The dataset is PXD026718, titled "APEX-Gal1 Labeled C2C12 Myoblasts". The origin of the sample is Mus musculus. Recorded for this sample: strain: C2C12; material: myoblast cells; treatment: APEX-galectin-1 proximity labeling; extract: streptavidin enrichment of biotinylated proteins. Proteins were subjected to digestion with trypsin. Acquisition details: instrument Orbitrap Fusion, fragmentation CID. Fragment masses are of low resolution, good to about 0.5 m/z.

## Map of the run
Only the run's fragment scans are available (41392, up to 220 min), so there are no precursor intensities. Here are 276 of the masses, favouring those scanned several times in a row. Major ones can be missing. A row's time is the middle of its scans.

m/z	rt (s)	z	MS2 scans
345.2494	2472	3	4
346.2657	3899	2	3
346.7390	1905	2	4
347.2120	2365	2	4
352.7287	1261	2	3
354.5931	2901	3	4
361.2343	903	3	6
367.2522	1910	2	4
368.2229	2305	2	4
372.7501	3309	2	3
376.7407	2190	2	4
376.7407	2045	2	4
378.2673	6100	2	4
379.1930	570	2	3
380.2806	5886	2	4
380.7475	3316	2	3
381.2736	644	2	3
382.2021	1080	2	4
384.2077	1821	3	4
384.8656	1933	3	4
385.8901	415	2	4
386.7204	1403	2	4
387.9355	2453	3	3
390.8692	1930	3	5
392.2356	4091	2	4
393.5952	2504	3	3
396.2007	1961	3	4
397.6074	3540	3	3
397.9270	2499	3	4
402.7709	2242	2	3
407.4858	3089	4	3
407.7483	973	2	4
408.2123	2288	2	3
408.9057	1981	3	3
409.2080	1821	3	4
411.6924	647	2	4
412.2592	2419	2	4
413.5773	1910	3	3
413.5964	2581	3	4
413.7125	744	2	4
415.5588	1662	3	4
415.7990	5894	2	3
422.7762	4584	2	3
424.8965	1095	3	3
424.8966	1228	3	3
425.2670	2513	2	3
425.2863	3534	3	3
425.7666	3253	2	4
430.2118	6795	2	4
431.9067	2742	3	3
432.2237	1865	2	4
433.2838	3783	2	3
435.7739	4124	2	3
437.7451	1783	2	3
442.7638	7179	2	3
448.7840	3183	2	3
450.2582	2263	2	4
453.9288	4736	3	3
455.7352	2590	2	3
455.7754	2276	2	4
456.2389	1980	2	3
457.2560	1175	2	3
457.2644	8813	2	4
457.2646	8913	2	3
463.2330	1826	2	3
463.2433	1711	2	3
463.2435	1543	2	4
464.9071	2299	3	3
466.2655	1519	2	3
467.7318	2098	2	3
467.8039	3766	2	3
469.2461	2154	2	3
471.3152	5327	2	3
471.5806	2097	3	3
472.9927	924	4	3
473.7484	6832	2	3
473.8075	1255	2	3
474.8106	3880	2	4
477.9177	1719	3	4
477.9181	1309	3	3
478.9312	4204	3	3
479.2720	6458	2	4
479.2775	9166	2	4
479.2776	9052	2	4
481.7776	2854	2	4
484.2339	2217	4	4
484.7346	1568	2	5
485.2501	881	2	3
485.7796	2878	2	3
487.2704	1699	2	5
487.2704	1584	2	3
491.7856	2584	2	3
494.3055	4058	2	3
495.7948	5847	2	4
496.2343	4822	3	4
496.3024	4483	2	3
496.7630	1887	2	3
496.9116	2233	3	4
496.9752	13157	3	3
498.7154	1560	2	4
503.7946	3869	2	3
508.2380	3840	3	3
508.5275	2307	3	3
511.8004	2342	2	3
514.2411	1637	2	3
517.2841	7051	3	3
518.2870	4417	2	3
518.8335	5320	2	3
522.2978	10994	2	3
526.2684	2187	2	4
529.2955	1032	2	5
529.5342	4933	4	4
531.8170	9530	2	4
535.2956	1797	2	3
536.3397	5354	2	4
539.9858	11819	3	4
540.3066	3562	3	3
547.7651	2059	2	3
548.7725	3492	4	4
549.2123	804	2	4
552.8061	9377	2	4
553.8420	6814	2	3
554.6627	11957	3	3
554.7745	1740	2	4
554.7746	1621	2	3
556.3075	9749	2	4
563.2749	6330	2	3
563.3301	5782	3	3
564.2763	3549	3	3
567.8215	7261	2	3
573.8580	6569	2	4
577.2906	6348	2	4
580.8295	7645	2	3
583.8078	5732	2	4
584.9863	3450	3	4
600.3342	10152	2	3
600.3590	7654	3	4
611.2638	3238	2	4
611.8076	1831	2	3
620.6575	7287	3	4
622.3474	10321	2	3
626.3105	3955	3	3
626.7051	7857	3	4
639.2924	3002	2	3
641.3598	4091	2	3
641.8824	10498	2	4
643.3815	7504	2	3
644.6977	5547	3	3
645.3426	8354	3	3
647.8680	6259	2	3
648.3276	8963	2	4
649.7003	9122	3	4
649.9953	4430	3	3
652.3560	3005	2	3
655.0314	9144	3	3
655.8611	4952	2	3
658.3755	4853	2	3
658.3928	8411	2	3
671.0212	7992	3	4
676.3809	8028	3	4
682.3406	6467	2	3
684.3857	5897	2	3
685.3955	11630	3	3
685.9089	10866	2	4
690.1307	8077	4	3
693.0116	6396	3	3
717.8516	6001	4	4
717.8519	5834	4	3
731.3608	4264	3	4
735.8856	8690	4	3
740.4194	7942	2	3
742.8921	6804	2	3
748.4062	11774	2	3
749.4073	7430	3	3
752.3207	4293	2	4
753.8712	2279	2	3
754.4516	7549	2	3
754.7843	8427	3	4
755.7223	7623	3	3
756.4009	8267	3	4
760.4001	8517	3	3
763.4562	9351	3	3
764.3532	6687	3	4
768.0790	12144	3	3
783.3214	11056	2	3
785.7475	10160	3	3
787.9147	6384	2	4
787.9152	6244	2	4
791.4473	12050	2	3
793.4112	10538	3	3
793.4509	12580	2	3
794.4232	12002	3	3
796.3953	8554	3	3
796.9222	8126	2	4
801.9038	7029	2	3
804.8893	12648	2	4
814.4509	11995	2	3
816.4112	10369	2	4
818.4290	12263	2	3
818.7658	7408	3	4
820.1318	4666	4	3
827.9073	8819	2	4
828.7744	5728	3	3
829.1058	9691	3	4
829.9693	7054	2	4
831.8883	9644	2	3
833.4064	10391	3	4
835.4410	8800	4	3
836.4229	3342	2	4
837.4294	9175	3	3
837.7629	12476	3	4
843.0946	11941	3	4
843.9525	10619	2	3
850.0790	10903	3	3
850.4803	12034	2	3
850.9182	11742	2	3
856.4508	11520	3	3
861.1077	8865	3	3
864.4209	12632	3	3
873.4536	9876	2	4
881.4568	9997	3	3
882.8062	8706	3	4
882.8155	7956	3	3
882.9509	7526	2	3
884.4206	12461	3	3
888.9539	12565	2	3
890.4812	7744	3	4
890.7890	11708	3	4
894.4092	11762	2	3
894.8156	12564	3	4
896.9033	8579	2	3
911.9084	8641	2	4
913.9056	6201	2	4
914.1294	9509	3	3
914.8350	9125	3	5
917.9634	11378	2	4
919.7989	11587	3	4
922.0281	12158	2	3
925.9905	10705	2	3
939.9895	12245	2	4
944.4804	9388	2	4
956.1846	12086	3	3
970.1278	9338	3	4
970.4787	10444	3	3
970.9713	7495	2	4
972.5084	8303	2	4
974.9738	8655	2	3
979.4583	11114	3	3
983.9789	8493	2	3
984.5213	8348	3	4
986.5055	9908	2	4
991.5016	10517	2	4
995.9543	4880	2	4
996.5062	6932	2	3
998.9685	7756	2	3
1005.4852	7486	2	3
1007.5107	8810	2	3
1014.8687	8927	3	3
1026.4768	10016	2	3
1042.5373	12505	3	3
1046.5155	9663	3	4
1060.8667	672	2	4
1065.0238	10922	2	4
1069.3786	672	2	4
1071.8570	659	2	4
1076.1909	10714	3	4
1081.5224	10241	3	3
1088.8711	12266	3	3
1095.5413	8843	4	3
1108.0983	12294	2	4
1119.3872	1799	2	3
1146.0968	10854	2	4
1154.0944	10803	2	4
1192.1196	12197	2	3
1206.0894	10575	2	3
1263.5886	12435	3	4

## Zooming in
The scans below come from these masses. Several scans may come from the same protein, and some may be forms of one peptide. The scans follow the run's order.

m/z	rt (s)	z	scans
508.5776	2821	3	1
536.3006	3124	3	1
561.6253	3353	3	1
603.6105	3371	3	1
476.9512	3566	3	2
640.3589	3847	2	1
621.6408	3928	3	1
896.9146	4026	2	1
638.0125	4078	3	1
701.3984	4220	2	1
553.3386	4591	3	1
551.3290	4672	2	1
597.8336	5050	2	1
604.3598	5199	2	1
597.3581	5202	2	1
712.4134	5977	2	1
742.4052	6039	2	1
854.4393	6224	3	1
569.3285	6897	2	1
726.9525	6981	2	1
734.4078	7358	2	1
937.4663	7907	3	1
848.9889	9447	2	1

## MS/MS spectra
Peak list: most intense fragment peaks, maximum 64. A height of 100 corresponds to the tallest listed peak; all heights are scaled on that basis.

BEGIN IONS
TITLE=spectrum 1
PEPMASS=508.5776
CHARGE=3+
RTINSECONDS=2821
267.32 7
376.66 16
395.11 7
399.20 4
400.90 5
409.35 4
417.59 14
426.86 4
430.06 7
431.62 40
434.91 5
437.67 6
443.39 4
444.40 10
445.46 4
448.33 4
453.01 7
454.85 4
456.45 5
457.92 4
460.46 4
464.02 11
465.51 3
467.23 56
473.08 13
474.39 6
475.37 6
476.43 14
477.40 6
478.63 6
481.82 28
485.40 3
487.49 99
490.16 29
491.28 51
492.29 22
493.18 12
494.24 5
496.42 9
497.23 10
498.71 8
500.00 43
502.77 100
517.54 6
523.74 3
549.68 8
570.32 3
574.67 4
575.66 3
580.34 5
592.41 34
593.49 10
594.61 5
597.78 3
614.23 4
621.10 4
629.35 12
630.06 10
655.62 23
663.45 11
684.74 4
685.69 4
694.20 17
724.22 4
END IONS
Top hit: HEYFM[Oxidation]HATDK[TMT6plex] - 0.99
From: Dystroglycan 1 (Dag1, Q62165)
Fragment matches:
* 431.62 = b6^2
* 491.28 = y2
* 492.29 = y2+i
* 502.77 = precursor-H2O^3
* 592.41 = y3
* 593.49 = y3+i
* 629.35 = y8^2
* 663.45 = y4
* 694.20 = y9^2

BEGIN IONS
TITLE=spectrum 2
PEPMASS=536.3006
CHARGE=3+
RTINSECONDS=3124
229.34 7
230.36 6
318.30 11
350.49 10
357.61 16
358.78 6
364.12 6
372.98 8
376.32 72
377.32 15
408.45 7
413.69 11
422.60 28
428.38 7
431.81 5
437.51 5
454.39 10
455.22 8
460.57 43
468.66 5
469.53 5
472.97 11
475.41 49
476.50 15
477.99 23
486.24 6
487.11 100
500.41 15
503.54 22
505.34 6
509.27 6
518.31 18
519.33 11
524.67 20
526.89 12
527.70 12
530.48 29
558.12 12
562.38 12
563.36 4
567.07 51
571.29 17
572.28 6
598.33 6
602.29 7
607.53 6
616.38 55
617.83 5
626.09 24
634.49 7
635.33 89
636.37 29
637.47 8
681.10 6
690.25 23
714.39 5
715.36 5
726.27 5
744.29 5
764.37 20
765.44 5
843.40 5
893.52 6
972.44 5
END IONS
Top hit: VEQK[TMT6plex]EEC[Carbamidomethyl]VK[TMT6plex] - 0.99
From: Transferrin receptor protein 1 (Tfrc, Q62351)
Fragment matches:
* 318.30 = y3^2
* 357.61 = b4^2
* 376.32 = y1
* 377.32 = y1+i
* 422.60 = b5^2
* 460.57 = y7^3
* 475.41 = y2
* 476.50 = y2+i
* 477.99 = b6-H2O^2
* 487.11 = b6^2
* 503.54 = y8^3
* 530.48 = precursor-H2O^3
* 567.07 = b7^2
* 616.38 = b8^2
* 626.09 = y6^2
* 635.33 = y3
* 636.37 = y3+i
* 690.25 = y7^2
* 714.39 = b4
* 764.37 = y4
* 765.44 = y4+i
* 843.40 = b5
* 893.52 = y5
* 972.44 = b6

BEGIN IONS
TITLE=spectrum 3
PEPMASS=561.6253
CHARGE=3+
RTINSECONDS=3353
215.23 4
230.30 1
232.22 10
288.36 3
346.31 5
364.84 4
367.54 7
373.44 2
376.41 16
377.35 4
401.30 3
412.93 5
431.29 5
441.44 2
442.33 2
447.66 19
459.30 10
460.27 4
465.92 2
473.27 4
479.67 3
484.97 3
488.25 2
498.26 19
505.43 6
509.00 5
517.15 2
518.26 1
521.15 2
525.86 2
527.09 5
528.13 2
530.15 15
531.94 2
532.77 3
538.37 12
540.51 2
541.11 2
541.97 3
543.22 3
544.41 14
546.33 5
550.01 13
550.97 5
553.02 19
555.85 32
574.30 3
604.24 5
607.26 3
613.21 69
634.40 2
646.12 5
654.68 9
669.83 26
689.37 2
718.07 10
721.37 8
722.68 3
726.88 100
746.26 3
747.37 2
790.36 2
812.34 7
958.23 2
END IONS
Top hit: AC[Carbamidomethyl]NLDDTC[Carbamidomethyl]K[TMT6plex]K[TMT6plex] - 0.99
From: GDNF family receptor alpha-1 (Gfra1, P97785)
Fragment matches:
* 232.22 = b2
* 346.31 = b3
* 376.41 = y1
* 377.35 = y1+i
* 447.66 = y3^2
* 459.30 = b4
* 460.27 = b4+i
* 498.26 = y4^2
* 538.37 = y9^3
* 574.30 = b5
* 613.21 = y6^2
* 654.68 = b9^2
* 669.83 = y7^2
* 689.37 = b6
* 726.88 = y8^2

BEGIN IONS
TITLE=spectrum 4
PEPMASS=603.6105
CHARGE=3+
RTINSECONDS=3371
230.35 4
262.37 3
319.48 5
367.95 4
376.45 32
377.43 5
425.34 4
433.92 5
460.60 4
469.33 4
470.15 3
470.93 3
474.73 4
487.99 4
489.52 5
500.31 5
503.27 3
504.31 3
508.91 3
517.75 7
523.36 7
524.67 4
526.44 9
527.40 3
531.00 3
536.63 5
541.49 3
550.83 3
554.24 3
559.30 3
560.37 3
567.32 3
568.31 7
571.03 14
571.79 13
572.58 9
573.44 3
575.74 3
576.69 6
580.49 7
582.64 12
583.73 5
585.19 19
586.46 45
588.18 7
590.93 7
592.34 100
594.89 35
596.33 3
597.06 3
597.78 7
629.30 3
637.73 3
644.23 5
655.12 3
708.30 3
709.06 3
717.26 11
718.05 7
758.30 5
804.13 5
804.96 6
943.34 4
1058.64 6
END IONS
Top hit: LAADEEENADNNM[Oxidation]K[TMT6plex] - 0.99
From: Transferrin receptor protein 1 (Tfrc, Q62351)
Fragment matches:
* 376.45 = y1
* 377.43 = y1+i
* 500.31 = b5
* 523.36 = y2
* 526.44 = y7^2
* 586.46 = b11^2
* 590.93 = y8^2
* 629.30 = b6
* 717.26 = b13^2
* 758.30 = b7
* 1058.64 = b10

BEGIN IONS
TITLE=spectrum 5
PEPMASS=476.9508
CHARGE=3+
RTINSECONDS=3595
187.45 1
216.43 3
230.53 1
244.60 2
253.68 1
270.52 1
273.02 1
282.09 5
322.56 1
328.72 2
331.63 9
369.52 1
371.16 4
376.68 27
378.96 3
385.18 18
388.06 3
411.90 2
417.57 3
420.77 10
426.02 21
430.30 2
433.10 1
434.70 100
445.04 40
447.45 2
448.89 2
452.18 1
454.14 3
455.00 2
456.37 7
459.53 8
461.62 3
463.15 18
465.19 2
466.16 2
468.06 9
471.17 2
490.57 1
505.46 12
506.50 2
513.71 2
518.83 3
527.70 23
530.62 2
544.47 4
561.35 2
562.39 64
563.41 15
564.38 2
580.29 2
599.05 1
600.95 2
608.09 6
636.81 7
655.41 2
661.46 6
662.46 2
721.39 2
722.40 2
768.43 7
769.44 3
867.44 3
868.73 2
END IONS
Top hit: LREQQLVGEK[TMT6plex] - 0.99
From: Dystroglycan 1 (Dag1, Q62165)
Fragment matches:
* 331.63 = y4^2
* 385.18 = b6^2
* 388.06 = y5^2
* 434.70 = b7^2
* 463.15 = b8^2
* 505.46 = y2
* 506.50 = y2+i
* 527.70 = b9^2
* 562.39 = y3
* 563.41 = y3+i
* 580.29 = y8^2
* 661.46 = y4
* 662.46 = y4+i
* 768.43 = b6
* 769.44 = b6+i
* 867.44 = b7

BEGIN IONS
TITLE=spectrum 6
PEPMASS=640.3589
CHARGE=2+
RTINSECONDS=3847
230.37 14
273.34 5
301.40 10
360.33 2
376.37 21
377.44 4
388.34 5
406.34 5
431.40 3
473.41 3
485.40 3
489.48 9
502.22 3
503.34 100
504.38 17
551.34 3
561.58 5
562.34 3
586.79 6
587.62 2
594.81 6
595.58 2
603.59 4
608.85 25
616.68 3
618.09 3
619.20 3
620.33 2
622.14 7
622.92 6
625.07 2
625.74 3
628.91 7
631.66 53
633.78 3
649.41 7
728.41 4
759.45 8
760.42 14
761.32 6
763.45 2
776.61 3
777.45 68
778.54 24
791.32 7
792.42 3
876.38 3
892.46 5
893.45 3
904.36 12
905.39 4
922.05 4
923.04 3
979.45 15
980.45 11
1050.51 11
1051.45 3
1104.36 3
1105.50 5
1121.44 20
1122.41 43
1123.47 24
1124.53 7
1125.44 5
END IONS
Top hit: [TMT6plex]-ASDQC[Carbamidomethyl]LK[TMT6plex] - 0.99
From: GDNF family receptor alpha-1 (Gfra1, P97785)
Fragment matches:
* 273.34 = a1
* 301.40 = b1
* 360.33 = a2
* 376.37 = y1
* 377.44 = y1+i
* 388.34 = b2
* 485.40 = b3-H2O
* 489.48 = y2
* 503.34 = b3
* 504.38 = b3+i
* 631.66 = precursor-H2O^2
* 649.41 = y3
* 759.45 = y4-H2O
* 760.42 = y4-NH3
* 761.32 = y4-NH3+i
* 763.45 = a5
* 777.45 = y4
* 778.54 = y4+i
* 791.32 = b5
* 792.42 = b5+i
* 892.46 = y5
* 893.45 = y5+i
* 904.36 = b6
* 905.39 = b6+i
* 979.45 = y6
* 980.45 = y6+i

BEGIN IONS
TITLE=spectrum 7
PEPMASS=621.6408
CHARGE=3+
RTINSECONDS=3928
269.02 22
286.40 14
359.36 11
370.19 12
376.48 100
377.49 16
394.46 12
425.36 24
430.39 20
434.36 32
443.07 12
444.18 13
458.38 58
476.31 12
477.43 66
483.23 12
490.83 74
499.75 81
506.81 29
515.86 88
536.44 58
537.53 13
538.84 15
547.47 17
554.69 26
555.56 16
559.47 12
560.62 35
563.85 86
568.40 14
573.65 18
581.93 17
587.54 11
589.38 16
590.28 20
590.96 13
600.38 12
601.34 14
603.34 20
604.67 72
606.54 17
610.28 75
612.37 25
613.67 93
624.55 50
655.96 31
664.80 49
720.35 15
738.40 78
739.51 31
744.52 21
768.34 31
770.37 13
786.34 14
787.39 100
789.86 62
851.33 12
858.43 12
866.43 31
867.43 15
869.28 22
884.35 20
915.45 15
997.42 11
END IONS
Top hit: ERPNC[Carbamidomethyl]LNLQDSC[Carbamidomethyl]K[TMT6plex] - 0.99
From: GDNF family receptor alpha-1 (Gfra1, P97785)
Fragment matches:
* 286.40 = b2
* 359.36 = y1-NH3
* 376.48 = y1
* 377.49 = y1+i
* 443.07 = b7^2
* 499.75 = b8^2
* 536.44 = y2
* 537.53 = y2+i
* 547.47 = y7^2
* 664.80 = b11^2
* 720.35 = y4-H2O
* 738.40 = y4
* 739.51 = y4+i
* 744.52 = b12^2
* 770.37 = b6
* 789.86 = y11^2
* 866.43 = y5
* 867.43 = y5+i
* 884.35 = b7
* 997.42 = b8

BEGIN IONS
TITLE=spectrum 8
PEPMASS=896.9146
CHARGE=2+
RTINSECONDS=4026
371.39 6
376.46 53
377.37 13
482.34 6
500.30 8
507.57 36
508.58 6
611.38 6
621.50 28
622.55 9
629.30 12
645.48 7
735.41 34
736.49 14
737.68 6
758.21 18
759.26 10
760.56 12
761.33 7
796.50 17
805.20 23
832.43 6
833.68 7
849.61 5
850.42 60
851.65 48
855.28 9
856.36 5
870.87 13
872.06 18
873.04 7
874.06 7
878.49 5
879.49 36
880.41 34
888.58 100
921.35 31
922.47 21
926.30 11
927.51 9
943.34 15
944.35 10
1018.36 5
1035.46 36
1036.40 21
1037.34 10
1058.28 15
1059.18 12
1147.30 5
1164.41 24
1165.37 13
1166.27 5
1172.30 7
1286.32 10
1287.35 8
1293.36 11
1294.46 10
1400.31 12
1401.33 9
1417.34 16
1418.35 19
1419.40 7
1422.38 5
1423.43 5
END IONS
Against scan 4, the neutral mass is about 16.00 Da lighter. Recurring here: scan 4's b5, b6, b7, b10 and y1. Shifted by that mass: scan 4's y2 to 507.57.
Top hit: LAADEEENADNNMK[TMT6plex] - 0.99
From: Transferrin receptor protein 1 (Tfrc, Q62351)
Fragment matches:
* 376.46 = y1
* 377.37 = y1+i
* 482.34 = b5-H2O
* 500.30 = b5
* 507.57 = y2
* 508.58 = y2+i
* 611.38 = b6-H2O
* 621.50 = y3
* 622.55 = y3+i
* 629.30 = b6
* 735.41 = y4
* 736.49 = y4+i
* 758.21 = b7
* 759.26 = b7+i
* 832.43 = y5-H2O
* 850.42 = y5
* 855.28 = b8-NH3
* 856.36 = b8-NH3+i
* 872.06 = b8
* 873.04 = b8+i
* 921.35 = y6
* 922.47 = y6+i
* 926.30 = b9-NH3
* 943.34 = b9
* 944.35 = b9+i
* 1018.36 = y7-NH3
* 1035.46 = y7
* 1036.40 = y7+i
* 1058.28 = b10
* 1059.18 = b10+i
* 1164.41 = y8
* 1165.37 = y8+i
* 1172.30 = b11
* 1286.32 = b12
* 1287.35 = b12+i
* 1293.36 = y9
* 1294.46 = y9+i
* 1417.34 = b13

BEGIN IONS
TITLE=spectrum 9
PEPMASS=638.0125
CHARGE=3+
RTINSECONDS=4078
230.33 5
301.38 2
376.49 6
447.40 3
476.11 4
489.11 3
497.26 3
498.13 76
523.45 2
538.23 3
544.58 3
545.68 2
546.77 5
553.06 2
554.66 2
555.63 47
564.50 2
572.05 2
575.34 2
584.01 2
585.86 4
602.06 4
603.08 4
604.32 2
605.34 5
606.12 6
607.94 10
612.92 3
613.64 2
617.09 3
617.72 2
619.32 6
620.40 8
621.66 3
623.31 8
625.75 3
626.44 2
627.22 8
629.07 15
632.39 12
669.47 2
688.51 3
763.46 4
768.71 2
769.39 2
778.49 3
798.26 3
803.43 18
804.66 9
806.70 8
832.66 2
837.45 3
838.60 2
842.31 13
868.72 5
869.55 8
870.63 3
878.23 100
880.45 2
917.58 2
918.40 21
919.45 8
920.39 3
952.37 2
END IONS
Against scan 3, the neutral mass is about 229.16 Da heavier. The peaks in common include scan 3's y4^2 and y6^2. Moved by the same mass: scan 3's b3 to 575.34, b4 to 688.51, b5 to 803.43, b6 to 918.40.
Top hit: [TMT6plex]-AC[Carbamidomethyl]NLDDTC[Carbamidomethyl]K[TMT6plex]K[TMT6plex] - 0.99
From: GDNF family receptor alpha-1 (Gfra1, P97785)
Fragment matches:
* 498.13 = y4^2
* 555.63 = y5^2
* 575.34 = b3
* 612.92 = y6^2
* 632.39 = precursor-H2O^3
* 688.51 = b4
* 803.43 = b5
* 918.40 = b6
* 919.45 = b6+i

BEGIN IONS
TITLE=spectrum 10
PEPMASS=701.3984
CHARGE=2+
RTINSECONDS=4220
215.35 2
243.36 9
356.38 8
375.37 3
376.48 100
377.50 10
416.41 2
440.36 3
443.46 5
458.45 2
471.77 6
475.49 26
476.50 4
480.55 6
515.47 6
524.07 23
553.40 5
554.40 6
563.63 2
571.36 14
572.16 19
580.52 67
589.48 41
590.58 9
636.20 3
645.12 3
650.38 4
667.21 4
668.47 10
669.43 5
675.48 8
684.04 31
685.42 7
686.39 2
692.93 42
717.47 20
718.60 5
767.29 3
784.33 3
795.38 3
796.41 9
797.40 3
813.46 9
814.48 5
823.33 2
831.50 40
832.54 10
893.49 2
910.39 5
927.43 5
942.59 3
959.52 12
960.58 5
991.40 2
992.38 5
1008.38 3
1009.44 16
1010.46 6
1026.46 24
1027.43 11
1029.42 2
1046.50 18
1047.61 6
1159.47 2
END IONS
Top hit: LELSQNQNVK[TMT6plex] - 0.99
From: Transferrin receptor protein 1 (Tfrc, Q62351)
Fragment matches:
* 243.36 = b2
* 356.38 = b3
* 376.48 = y1
* 377.50 = y1+i
* 416.41 = y5^2
* 443.46 = b4
* 458.45 = y2-NH3
* 475.49 = y2
* 476.50 = y2+i
* 524.07 = y7^2
* 553.40 = b5-H2O
* 554.40 = b5-NH3
* 571.36 = b5
* 580.52 = y8^2
* 589.48 = y3
* 590.58 = y3+i
* 668.47 = b6-NH3
* 669.43 = b6-NH3+i
* 685.42 = b6
* 686.39 = b6+i
* 717.47 = y4
* 718.60 = y4+i
* 795.38 = b7-H2O
* 796.41 = b7-NH3
* 797.40 = b7-NH3+i
* 813.46 = b7
* 831.50 = y5
* 832.54 = y5+i
* 910.39 = b8-NH3
* 927.43 = b8
* 942.59 = y6-NH3
* 959.52 = y6
* 960.58 = y6+i
* 1009.44 = b9-NH3
* 1010.46 = b9-NH3+i
* 1026.46 = b9
* 1027.43 = b9+i
* 1046.50 = y7
* 1047.61 = y7+i

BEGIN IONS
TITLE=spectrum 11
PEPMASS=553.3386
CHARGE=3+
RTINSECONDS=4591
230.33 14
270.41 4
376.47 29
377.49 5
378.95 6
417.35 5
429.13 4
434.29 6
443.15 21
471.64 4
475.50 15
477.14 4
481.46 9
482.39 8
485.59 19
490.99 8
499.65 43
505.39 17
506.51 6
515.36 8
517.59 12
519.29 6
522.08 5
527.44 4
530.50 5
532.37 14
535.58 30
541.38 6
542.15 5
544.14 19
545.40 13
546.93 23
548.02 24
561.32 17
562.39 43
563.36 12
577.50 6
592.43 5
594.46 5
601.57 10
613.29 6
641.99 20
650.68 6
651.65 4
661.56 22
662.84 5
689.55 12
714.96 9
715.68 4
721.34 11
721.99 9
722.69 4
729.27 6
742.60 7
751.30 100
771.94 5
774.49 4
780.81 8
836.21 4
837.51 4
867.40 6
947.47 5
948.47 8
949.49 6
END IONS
Against scan 5, the neutral mass is about 229.16 Da heavier. Recurring here: that scan's y2, y3 and y4. Moved by the same mass, divided by the ion's charge: scan 5's b8^2 to 577.50, b9^2 to 641.99.
Top hit: [TMT6plex]-LREQQLVGEK[TMT6plex] - 0.99
From: Dystroglycan 1 (Dag1, Q62165)
Fragment matches:
* 376.47 = y1
* 377.49 = y1+i
* 443.15 = b5^2 or y6-H2O^2
* 481.46 = b2-H2O
* 499.65 = b6^2 or b2
* 505.39 = y2
* 506.51 = y2+i
* 545.40 = y3-NH3
* 562.39 = y3
* 563.36 = y3+i
* 577.50 = b8^2
* 641.99 = b9^2
* 661.56 = y4
* 774.49 = y5

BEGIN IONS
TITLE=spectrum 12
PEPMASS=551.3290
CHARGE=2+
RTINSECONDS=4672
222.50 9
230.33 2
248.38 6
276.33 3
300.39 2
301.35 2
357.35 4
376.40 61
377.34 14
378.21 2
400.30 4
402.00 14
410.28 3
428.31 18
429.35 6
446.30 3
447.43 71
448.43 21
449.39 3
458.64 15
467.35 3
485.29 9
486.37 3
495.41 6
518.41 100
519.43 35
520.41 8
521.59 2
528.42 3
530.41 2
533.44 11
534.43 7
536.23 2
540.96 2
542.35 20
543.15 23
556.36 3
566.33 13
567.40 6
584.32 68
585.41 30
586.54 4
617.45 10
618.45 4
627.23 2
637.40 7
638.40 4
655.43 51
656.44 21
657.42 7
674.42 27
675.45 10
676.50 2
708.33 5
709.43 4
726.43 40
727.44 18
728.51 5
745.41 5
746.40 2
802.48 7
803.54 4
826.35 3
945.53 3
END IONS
Top hit: DALGAGVAAK[TMT6plex] - 0.99
From: Transferrin receptor protein 1 (Tfrc, Q62351)
Fragment matches:
* 357.35 = b4
* 376.40 = y1
* 377.34 = y1+i
* 400.30 = a5
* 402.00 = y7^2
* 410.28 = b5-H2O
* 428.31 = b5
* 447.43 = y2
* 448.43 = y2+i
* 458.64 = y8^2
* 467.35 = b6-H2O
* 485.29 = b6
* 486.37 = b6+i
* 518.41 = y3
* 519.43 = y3+i
* 542.35 = precursor-H2O^2
* 543.15 = precursor-NH3^2
* 556.36 = a7
* 566.33 = b7-H2O
* 567.40 = b7-H2O+i
* 584.32 = b7
* 585.41 = b7+i
* 617.45 = y4
* 618.45 = y4+i
* 637.40 = b8-H2O
* 638.40 = b8-H2O+i
* 655.43 = b8
* 656.44 = b8+i
* 674.42 = y5
* 675.45 = y5+i
* 708.33 = b9-H2O
* 726.43 = b9
* 727.44 = b9+i
* 802.48 = y7
* 803.54 = y7+i

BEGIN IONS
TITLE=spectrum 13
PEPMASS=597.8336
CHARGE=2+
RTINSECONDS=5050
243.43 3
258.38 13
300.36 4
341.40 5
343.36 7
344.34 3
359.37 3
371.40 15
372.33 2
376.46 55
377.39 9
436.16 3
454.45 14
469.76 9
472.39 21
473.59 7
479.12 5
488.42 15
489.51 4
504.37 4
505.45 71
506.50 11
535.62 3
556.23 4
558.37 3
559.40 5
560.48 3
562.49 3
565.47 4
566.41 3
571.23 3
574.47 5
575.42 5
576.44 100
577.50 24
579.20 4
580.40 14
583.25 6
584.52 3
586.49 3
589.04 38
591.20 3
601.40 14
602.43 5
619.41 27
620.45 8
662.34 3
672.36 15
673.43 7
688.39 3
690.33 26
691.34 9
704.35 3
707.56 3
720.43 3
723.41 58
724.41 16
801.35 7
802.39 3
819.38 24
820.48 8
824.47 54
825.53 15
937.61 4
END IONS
Top hit: AGEITFAEK[TMT6plex] - 0.99
From: Transferrin receptor protein 1 (Tfrc, Q62351)
Fragment matches:
* 258.38 = b3
* 359.37 = y1-NH3
* 371.40 = b4
* 372.33 = b4+i
* 376.46 = y1
* 377.39 = y1+i
* 454.45 = b5-H2O
* 469.76 = y6^2
* 472.39 = b5
* 488.42 = y2-NH3
* 489.51 = y2-NH3+i
* 505.45 = y2
* 506.50 = y2+i
* 558.37 = y3-H2O
* 559.40 = y3-NH3
* 576.44 = y3
* 577.50 = y3+i
* 589.04 = precursor-H2O^2
* 601.40 = b6-H2O
* 602.43 = b6-H2O+i
* 619.41 = b6
* 620.45 = b6+i
* 672.36 = b7-H2O
* 673.43 = b7-H2O+i
* 690.33 = b7
* 691.34 = b7+i
* 723.41 = y4
* 724.41 = y4+i
* 819.38 = b8
* 820.48 = b8+i
* 824.47 = y5
* 825.53 = y5+i
* 937.61 = y6

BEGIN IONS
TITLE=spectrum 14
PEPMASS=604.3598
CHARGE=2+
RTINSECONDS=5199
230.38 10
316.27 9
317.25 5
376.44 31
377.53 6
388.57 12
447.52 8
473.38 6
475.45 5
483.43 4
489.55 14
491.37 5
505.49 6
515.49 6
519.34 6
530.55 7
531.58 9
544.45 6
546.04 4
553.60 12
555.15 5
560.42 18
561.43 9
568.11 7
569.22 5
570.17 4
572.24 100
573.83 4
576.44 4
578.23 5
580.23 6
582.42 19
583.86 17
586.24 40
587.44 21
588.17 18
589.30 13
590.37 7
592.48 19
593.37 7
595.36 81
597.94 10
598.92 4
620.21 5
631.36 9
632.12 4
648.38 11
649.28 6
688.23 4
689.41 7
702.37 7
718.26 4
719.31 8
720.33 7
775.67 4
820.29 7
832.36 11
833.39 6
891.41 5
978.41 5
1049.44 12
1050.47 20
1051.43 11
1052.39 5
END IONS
Top hit: [TMT6plex]-SAMEALK[TMT6plex] - 0.98
From: GDNF family receptor alpha-1 (Gfra1, P97785)
Fragment matches:
* 376.44 = y1
* 377.53 = y1+i
* 388.57 = b2
* 489.55 = y2
* 491.37 = a3
* 519.34 = b3
* 560.42 = y3
* 561.43 = y3+i
* 595.36 = precursor-H2O^2
* 648.38 = b4
* 649.28 = b4+i
* 689.41 = y4
* 719.31 = b5
* 832.36 = b6
* 833.39 = b6+i

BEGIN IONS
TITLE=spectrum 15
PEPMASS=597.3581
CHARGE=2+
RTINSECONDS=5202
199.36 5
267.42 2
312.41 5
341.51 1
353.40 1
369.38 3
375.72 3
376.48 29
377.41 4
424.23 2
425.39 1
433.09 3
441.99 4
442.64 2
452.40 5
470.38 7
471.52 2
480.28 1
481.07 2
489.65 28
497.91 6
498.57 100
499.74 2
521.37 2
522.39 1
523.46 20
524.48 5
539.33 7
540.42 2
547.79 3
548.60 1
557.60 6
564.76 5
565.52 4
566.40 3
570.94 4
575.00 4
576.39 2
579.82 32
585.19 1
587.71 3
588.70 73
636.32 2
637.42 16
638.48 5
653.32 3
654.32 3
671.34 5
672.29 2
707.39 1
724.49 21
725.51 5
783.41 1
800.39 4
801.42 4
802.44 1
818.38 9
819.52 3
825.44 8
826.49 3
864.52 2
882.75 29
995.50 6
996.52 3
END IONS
Top hit: VVLGTSNFK[TMT6plex] - 0.99
From: Transferrin receptor protein 1 (Tfrc, Q62351)
Fragment matches:
* 199.36 = b2
* 312.41 = b3
* 369.38 = b4
* 376.48 = y1
* 377.41 = y1+i
* 441.99 = y6^2
* 452.40 = b5-H2O
* 470.38 = b5
* 471.52 = b5+i
* 489.65 = y7-H2O^2
* 498.57 = y7^2
* 523.46 = y2
* 524.48 = y2+i
* 539.33 = b6-H2O
* 540.42 = b6-H2O+i
* 557.60 = b6
* 588.70 = precursor-H2O^2
* 637.42 = y3
* 638.48 = y3+i
* 653.32 = b7-H2O
* 671.34 = b7
* 672.29 = b7+i
* 724.49 = y4
* 725.51 = y4+i
* 800.39 = b8-H2O
* 818.38 = b8
* 819.52 = b8+i
* 825.44 = y5
* 826.49 = y5+i
* 882.75 = y6
* 995.50 = y7
* 996.52 = y7+i

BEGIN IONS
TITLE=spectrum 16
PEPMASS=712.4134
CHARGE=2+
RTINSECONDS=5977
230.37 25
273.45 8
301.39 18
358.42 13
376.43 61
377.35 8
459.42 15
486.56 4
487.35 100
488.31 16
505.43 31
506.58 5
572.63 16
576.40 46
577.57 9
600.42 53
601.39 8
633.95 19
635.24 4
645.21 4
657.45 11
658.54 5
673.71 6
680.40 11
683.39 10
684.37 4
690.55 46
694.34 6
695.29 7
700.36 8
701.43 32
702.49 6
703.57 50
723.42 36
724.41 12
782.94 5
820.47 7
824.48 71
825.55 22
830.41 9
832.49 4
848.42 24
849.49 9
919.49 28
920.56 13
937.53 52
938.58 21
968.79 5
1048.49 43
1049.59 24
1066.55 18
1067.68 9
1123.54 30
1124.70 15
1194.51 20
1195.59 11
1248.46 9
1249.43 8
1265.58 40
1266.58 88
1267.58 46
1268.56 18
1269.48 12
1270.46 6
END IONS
Relative to scan 13, this peptide measures about 229.16 Da heavier. The peaks in common include that scan's y1, y2, y3, y4, y5 and y6. Shifted by that mass: scan 13's b3 to 487.35, b4 to 600.42, b5 to 701.43, b6 to 848.42, b7 to 919.49.
Top hit: [TMT6plex]-AGEITFAEK[TMT6plex] - 0.99
From: Transferrin receptor protein 1 (Tfrc, Q62351)
Fragment matches:
* 273.45 = a1
* 301.39 = b1
* 358.42 = b2 or y1-H2O
* 376.43 = y1
* 377.35 = y1+i
* 459.42 = a3
* 487.35 = b3
* 505.43 = y2
* 506.58 = y2+i
* 576.40 = y3
* 577.57 = y3+i
* 600.42 = b4
* 601.39 = b4+i
* 683.39 = b5-H2O
* 684.37 = b5-H2O+i
* 701.43 = b5
* 702.49 = b5+i
* 703.57 = precursor-H2O^2
* 723.42 = y4
* 724.41 = y4+i
* 820.47 = a6
* 824.48 = y5
* 825.55 = y5+i
* 830.41 = b6-H2O
* 848.42 = b6
* 849.49 = b6+i
* 919.49 = b7
* 920.56 = b7+i
* 937.53 = y6
* 938.58 = y6+i
* 1048.49 = b8
* 1049.59 = b8+i
* 1066.55 = y7
* 1067.68 = y7+i
* 1123.54 = y8
* 1124.70 = y8+i

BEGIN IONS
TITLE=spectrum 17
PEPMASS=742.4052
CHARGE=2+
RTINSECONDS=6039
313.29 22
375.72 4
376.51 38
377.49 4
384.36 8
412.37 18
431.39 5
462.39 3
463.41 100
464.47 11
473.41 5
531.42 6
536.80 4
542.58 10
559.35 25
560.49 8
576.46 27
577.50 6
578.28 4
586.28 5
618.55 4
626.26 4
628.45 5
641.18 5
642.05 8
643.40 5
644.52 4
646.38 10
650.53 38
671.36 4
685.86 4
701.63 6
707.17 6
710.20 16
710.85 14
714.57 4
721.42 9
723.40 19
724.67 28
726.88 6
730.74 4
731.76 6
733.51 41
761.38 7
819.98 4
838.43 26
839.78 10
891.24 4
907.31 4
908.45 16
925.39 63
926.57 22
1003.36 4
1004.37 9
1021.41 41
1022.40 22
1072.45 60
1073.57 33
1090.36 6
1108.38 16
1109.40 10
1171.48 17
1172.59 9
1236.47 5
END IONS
Top hit: LAQVFSDM[Oxidation]ISK[TMT6plex] - 0.99
From: Transferrin receptor protein 1 (Tfrc, Q62351)
Fragment matches:
* 313.29 = b3
* 376.51 = y1
* 377.49 = y1+i
* 384.36 = a4
* 412.37 = b4
* 463.41 = y2
* 464.47 = y2+i
* 531.42 = a5
* 536.80 = y7^2
* 559.35 = b5
* 560.49 = b5+i
* 576.46 = y3
* 577.50 = y3+i
* 628.45 = b6-H2O
* 646.38 = b6
* 650.53 = y9^2
* 685.86 = y10^2
* 723.40 = y4
* 733.51 = precursor-H2O^2
* 761.38 = b7
* 838.43 = y5
* 908.45 = b8
* 925.39 = y6
* 926.57 = y6+i
* 1004.37 = b9-NH3
* 1021.41 = b9
* 1022.40 = b9+i
* 1072.45 = y7
* 1073.57 = y7+i
* 1108.38 = b10
* 1109.40 = b10+i
* 1171.48 = y8
* 1172.59 = y8+i

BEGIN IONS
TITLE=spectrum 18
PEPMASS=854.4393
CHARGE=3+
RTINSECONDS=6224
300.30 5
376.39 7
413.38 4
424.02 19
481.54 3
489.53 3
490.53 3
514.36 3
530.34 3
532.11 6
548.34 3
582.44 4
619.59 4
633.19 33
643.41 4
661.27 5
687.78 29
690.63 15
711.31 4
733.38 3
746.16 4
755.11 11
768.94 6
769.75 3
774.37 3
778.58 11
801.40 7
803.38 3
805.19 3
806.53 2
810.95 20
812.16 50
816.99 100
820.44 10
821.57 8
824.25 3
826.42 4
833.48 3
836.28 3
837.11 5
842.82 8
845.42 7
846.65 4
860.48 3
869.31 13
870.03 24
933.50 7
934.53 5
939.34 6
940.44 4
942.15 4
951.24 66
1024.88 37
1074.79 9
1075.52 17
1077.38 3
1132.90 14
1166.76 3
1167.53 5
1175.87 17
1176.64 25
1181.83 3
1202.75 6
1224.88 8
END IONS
Top hit: IPSDTFYDNEDTTTDK[TMT6plex]LK[TMT6plex] - 0.99
From: Dystroglycan 1 (Dag1, Q62165)
Fragment matches:
* 376.39 = y1
* 424.02 = y3^2
* 489.53 = y2
* 514.36 = b5
* 633.19 = y7^2
* 661.27 = b6
* 690.63 = y8^2 or b12-H2O^2
* 755.11 = y9^2
* 778.58 = y16-H2O^3
* 810.95 = y17-H2O^3
* 812.16 = y10^2
* 816.99 = y17^3
* 824.25 = b7
* 869.31 = y11^2
* 939.34 = b8
* 940.44 = b8+i
* 951.24 = y12^2
* 1024.88 = y13^2
* 1075.52 = y14^2
* 1132.90 = y15^2
* 1175.87 = y16^2
* 1224.88 = y17^2

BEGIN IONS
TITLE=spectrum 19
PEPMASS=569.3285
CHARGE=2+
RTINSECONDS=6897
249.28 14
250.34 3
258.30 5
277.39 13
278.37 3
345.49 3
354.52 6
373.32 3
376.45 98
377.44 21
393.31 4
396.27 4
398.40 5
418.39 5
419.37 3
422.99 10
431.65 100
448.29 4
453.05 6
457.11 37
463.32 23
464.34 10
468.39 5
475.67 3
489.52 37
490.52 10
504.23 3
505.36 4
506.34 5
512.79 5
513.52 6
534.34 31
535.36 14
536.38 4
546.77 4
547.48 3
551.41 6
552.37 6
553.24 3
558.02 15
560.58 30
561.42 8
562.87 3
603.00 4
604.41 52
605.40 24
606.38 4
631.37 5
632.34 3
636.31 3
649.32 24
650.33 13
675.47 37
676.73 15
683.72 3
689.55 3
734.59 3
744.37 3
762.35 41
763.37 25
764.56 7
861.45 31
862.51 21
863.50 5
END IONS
Top hit: LYWADLK[TMT6plex] - 0.99
From: Transferrin receptor protein 1 (Tfrc, Q62351)
Fragment matches:
* 249.28 = a2
* 277.39 = b2
* 376.45 = y1
* 377.44 = y1+i
* 431.65 = y5^2
* 463.32 = b3
* 464.34 = b3+i
* 489.52 = y2
* 490.52 = y2+i
* 534.34 = b4
* 535.36 = b4+i
* 560.58 = precursor-H2O^2
* 604.41 = y3
* 605.40 = y3+i
* 631.37 = b5-H2O
* 649.32 = b5
* 650.33 = b5+i
* 675.47 = y4
* 744.37 = b6-H2O
* 762.35 = b6
* 763.37 = b6+i
* 861.45 = y5
* 862.51 = y5+i

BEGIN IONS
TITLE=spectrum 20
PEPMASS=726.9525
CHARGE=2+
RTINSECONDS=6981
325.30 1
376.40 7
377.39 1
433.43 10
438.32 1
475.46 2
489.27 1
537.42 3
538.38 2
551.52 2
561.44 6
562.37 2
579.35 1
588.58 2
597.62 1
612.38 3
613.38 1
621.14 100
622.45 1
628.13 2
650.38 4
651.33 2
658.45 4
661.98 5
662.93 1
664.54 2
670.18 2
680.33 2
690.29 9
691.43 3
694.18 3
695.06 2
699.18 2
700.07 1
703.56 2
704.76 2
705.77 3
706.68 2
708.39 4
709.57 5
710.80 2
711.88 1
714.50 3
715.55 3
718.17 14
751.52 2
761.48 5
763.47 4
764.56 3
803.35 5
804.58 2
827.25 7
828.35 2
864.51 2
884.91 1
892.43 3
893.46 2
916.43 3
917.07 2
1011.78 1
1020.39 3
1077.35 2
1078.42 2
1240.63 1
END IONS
Top hit: IVPNILLEQGK[TMT6plex] - 0.99
From: Citrate synthase, mitochondrial (Cs, Q9CZU6)
Fragment matches:
* 376.40 = y1
* 377.39 = y1+i
* 433.43 = y2
* 537.42 = b5
* 561.44 = y3
* 562.37 = y3+i
* 621.14 = y9^2
* 650.38 = b6
* 690.29 = y4
* 691.43 = y4+i
* 718.17 = precursor-H2O^2
* 763.47 = b7
* 764.56 = b7+i
* 803.35 = y5
* 892.43 = b8
* 893.46 = b8+i
* 916.43 = y6
* 1020.39 = b9

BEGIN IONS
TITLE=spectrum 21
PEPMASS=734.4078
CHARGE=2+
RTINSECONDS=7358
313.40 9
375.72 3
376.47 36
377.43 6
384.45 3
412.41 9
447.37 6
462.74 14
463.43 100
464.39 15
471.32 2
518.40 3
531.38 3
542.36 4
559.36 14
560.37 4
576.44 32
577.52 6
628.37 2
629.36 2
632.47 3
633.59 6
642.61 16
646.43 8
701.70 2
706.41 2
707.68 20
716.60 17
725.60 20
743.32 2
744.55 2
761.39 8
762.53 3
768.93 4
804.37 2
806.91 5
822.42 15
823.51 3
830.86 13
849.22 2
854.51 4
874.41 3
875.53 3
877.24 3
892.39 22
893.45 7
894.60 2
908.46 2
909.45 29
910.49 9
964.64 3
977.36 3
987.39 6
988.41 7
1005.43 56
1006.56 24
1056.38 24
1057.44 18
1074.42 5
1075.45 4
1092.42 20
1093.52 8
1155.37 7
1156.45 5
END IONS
Against scan 17, this peptide measures about 15.99 Da lighter. Shared peaks include scan 17's b3, b4, b5, b6, b7, y1, y2 and y3. Moved by the same mass: that scan's b8 to 892.39, b9 to 1005.43, b10 to 1092.42, y4 to 707.68, y5 to 822.42.
Top hit: LAQVFSDMISK[TMT6plex] - 0.99
From: Transferrin receptor protein 1 (Tfrc, Q62351)
Fragment matches:
* 313.40 = b3
* 376.47 = y1
* 377.43 = y1+i
* 412.41 = b4
* 463.43 = y2
* 464.39 = y2+i
* 531.38 = a5
* 542.36 = b5-NH3
* 559.36 = b5
* 560.37 = b5+i
* 576.44 = y3
* 577.52 = y3+i
* 628.37 = b6-H2O
* 629.36 = b6-NH3
* 642.61 = y9^2
* 646.43 = b6
* 707.68 = y4
* 725.60 = precursor-H2O^2
* 743.32 = b7-H2O
* 761.39 = b7
* 762.53 = b7+i
* 822.42 = y5
* 823.51 = y5+i
* 874.41 = b8-H2O
* 875.53 = b8-NH3
* 892.39 = b8
* 893.45 = b8+i
* 909.45 = y6
* 910.49 = y6+i
* 987.39 = b9-H2O
* 988.41 = b9-NH3
* 1005.43 = b9
* 1006.56 = b9+i
* 1056.38 = y7
* 1057.44 = y7+i
* 1074.42 = b10-H2O
* 1092.42 = b10
* 1093.52 = b10+i

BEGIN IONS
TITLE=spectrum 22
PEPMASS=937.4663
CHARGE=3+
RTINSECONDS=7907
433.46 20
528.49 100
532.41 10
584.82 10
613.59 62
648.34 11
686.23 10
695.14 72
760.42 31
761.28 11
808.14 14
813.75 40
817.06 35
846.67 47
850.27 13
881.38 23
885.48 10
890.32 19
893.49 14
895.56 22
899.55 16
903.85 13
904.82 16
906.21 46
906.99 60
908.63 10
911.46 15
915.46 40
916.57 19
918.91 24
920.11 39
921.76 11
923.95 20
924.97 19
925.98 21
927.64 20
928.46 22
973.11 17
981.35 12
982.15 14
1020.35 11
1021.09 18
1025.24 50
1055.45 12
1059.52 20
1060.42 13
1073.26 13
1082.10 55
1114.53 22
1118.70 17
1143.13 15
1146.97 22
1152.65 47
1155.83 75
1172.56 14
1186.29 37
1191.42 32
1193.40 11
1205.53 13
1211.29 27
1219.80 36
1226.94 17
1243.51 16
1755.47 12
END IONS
Top hit: SWVQFNSNSQLMYGLPDSSHVGK[TMT6plex] - 0.99
From: Dystroglycan 1 (Dag1, Q62165)
Fragment matches:
* 433.46 = y2
* 528.49 = y8^2
* 532.41 = y3
* 584.82 = y9^2
* 613.59 = y10^2
* 648.34 = b5
* 695.14 = y11^2
* 760.42 = y12^2
* 813.75 = y20^3
* 817.06 = y13^2
* 846.67 = y21^3
* 881.38 = y14^2
* 908.63 = y22^3
* 981.35 = y16^2
* 1025.24 = y17^2
* 1055.45 = y8
* 1073.26 = y18-H2O^2
* 1082.10 = y18^2
* 1155.83 = y19^2
* 1219.80 = y20^2

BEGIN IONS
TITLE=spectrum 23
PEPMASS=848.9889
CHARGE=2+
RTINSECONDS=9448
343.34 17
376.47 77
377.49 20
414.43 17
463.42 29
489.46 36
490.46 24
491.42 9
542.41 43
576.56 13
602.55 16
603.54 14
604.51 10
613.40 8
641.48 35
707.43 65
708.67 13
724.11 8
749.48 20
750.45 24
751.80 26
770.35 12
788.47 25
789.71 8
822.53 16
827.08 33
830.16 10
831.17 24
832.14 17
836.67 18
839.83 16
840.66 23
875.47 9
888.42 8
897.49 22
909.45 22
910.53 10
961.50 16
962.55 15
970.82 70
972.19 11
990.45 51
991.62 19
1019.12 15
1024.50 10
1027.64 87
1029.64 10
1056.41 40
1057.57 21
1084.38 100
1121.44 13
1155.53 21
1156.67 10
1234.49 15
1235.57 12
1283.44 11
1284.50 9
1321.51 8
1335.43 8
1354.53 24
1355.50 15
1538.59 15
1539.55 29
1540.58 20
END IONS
Compared with scan 21, this peptide measures about 229.16 Da heavier. Shared peaks include that scan's y1, y2, y3, y4, y5, y6 and y7. Moved by the same mass: scan 21's b3 to 542.41, b4 to 641.48, b5 to 788.47, b6 to 875.47, b7 to 990.45.
Top hit: [TMT6plex]-LAQVFSDMISK[TMT6plex] - 0.99
From: Transferrin receptor protein 1 (Tfrc, Q62351)
Fragment matches:
* 343.34 = b1
* 376.47 = y1
* 377.49 = y1+i
* 414.43 = b2
* 463.42 = y2
* 542.41 = b3
* 576.56 = y3
* 613.40 = a4
* 641.48 = b4
* 707.43 = y4
* 770.35 = b5-H2O
* 788.47 = b5
* 822.53 = y5
* 839.83 = precursor-H2O^2
* 875.47 = b6
* 909.45 = y6
* 910.53 = y6+i
* 990.45 = b7
* 991.62 = b7+i
* 1056.41 = y7
* 1057.57 = y7+i
* 1121.44 = b8
* 1155.53 = y8
* 1156.67 = y8+i
* 1234.49 = b9
* 1235.57 = b9+i
* 1283.44 = y9
* 1284.50 = y9+i
* 1321.51 = b10
* 1354.53 = y10
* 1355.50 = y10+i

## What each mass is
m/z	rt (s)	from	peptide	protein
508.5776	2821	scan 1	HEYFM[Oxidation]HATDK[TMT6plex]	Dag1
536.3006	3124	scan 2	VEQK[TMT6plex]EEC[Carbamidomethyl]VK[TMT6plex]	Tfrc
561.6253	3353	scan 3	AC[Carbamidomethyl]NLDDTC[Carbamidomethyl]K[TMT6plex]K[TMT6plex]	Gfra1
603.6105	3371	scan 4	LAADEEENADNNM[Oxidation]K[TMT6plex]	Tfrc
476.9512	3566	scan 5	LREQQLVGEK[TMT6plex]	Dag1
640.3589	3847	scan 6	[TMT6plex]-ASDQC[Carbamidomethyl]LK[TMT6plex]	Gfra1
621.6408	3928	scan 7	ERPNC[Carbamidomethyl]LNLQDSC[Carbamidomethyl]K[TMT6plex]	Gfra1
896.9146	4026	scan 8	LAADEEENADNNMK[TMT6plex]	Tfrc
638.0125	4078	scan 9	[TMT6plex]-AC[Carbamidomethyl]NLDDTC[Carbamidomethyl]K[TMT6plex]K[TMT6plex]	Gfra1
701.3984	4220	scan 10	LELSQNQNVK[TMT6plex]	Tfrc
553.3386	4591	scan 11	[TMT6plex]-LREQQLVGEK[TMT6plex]	Dag1
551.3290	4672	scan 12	DALGAGVAAK[TMT6plex]	Tfrc
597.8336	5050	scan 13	AGEITFAEK[TMT6plex]	Tfrc
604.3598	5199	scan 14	[TMT6plex]-SAMEALK[TMT6plex]	Gfra1
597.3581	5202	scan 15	VVLGTSNFK[TMT6plex]	Tfrc
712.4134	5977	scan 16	[TMT6plex]-AGEITFAEK[TMT6plex]	Tfrc
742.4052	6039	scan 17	LAQVFSDM[Oxidation]ISK[TMT6plex]	Tfrc
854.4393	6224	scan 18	IPSDTFYDNEDTTTDK[TMT6plex]LK[TMT6plex]	Dag1
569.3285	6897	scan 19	LYWADLK[TMT6plex]	Tfrc
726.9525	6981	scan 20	IVPNILLEQGK[TMT6plex]	Cs
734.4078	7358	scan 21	LAQVFSDMISK[TMT6plex]	Tfrc
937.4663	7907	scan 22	SWVQFNSNSQLMYGLPDSSHVGK[TMT6plex]	Dag1
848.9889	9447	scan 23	[TMT6plex]-LAQVFSDMISK[TMT6plex]	Tfrc

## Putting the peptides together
- Scans 1, 5, 11, 18 and 22: 4 peptides of Dystroglycan 1 (Dag1, Q62165). These scans cover residues 516-533 and 538-580 of its 893 residues.
- Scans 2, 4, 8, 10, 12, 13, 15, 16, 17, 19, 21 and 23: 8 peptides of Transferrin receptor protein 1 (Tfrc, Q62351). These scans cover residues 40-53, 92-100, 124-130, 261-269, 367-376, 412-421, 432-442 and 490-498 of its 763 residues.
- Scans 3, 6, 7, 9 and 14: 4 peptides of GDNF family receptor alpha-1 (Gfra1, P97785). These scans cover residues 32-38, 74-80, 160-169 and 239-251 of its 468 residues.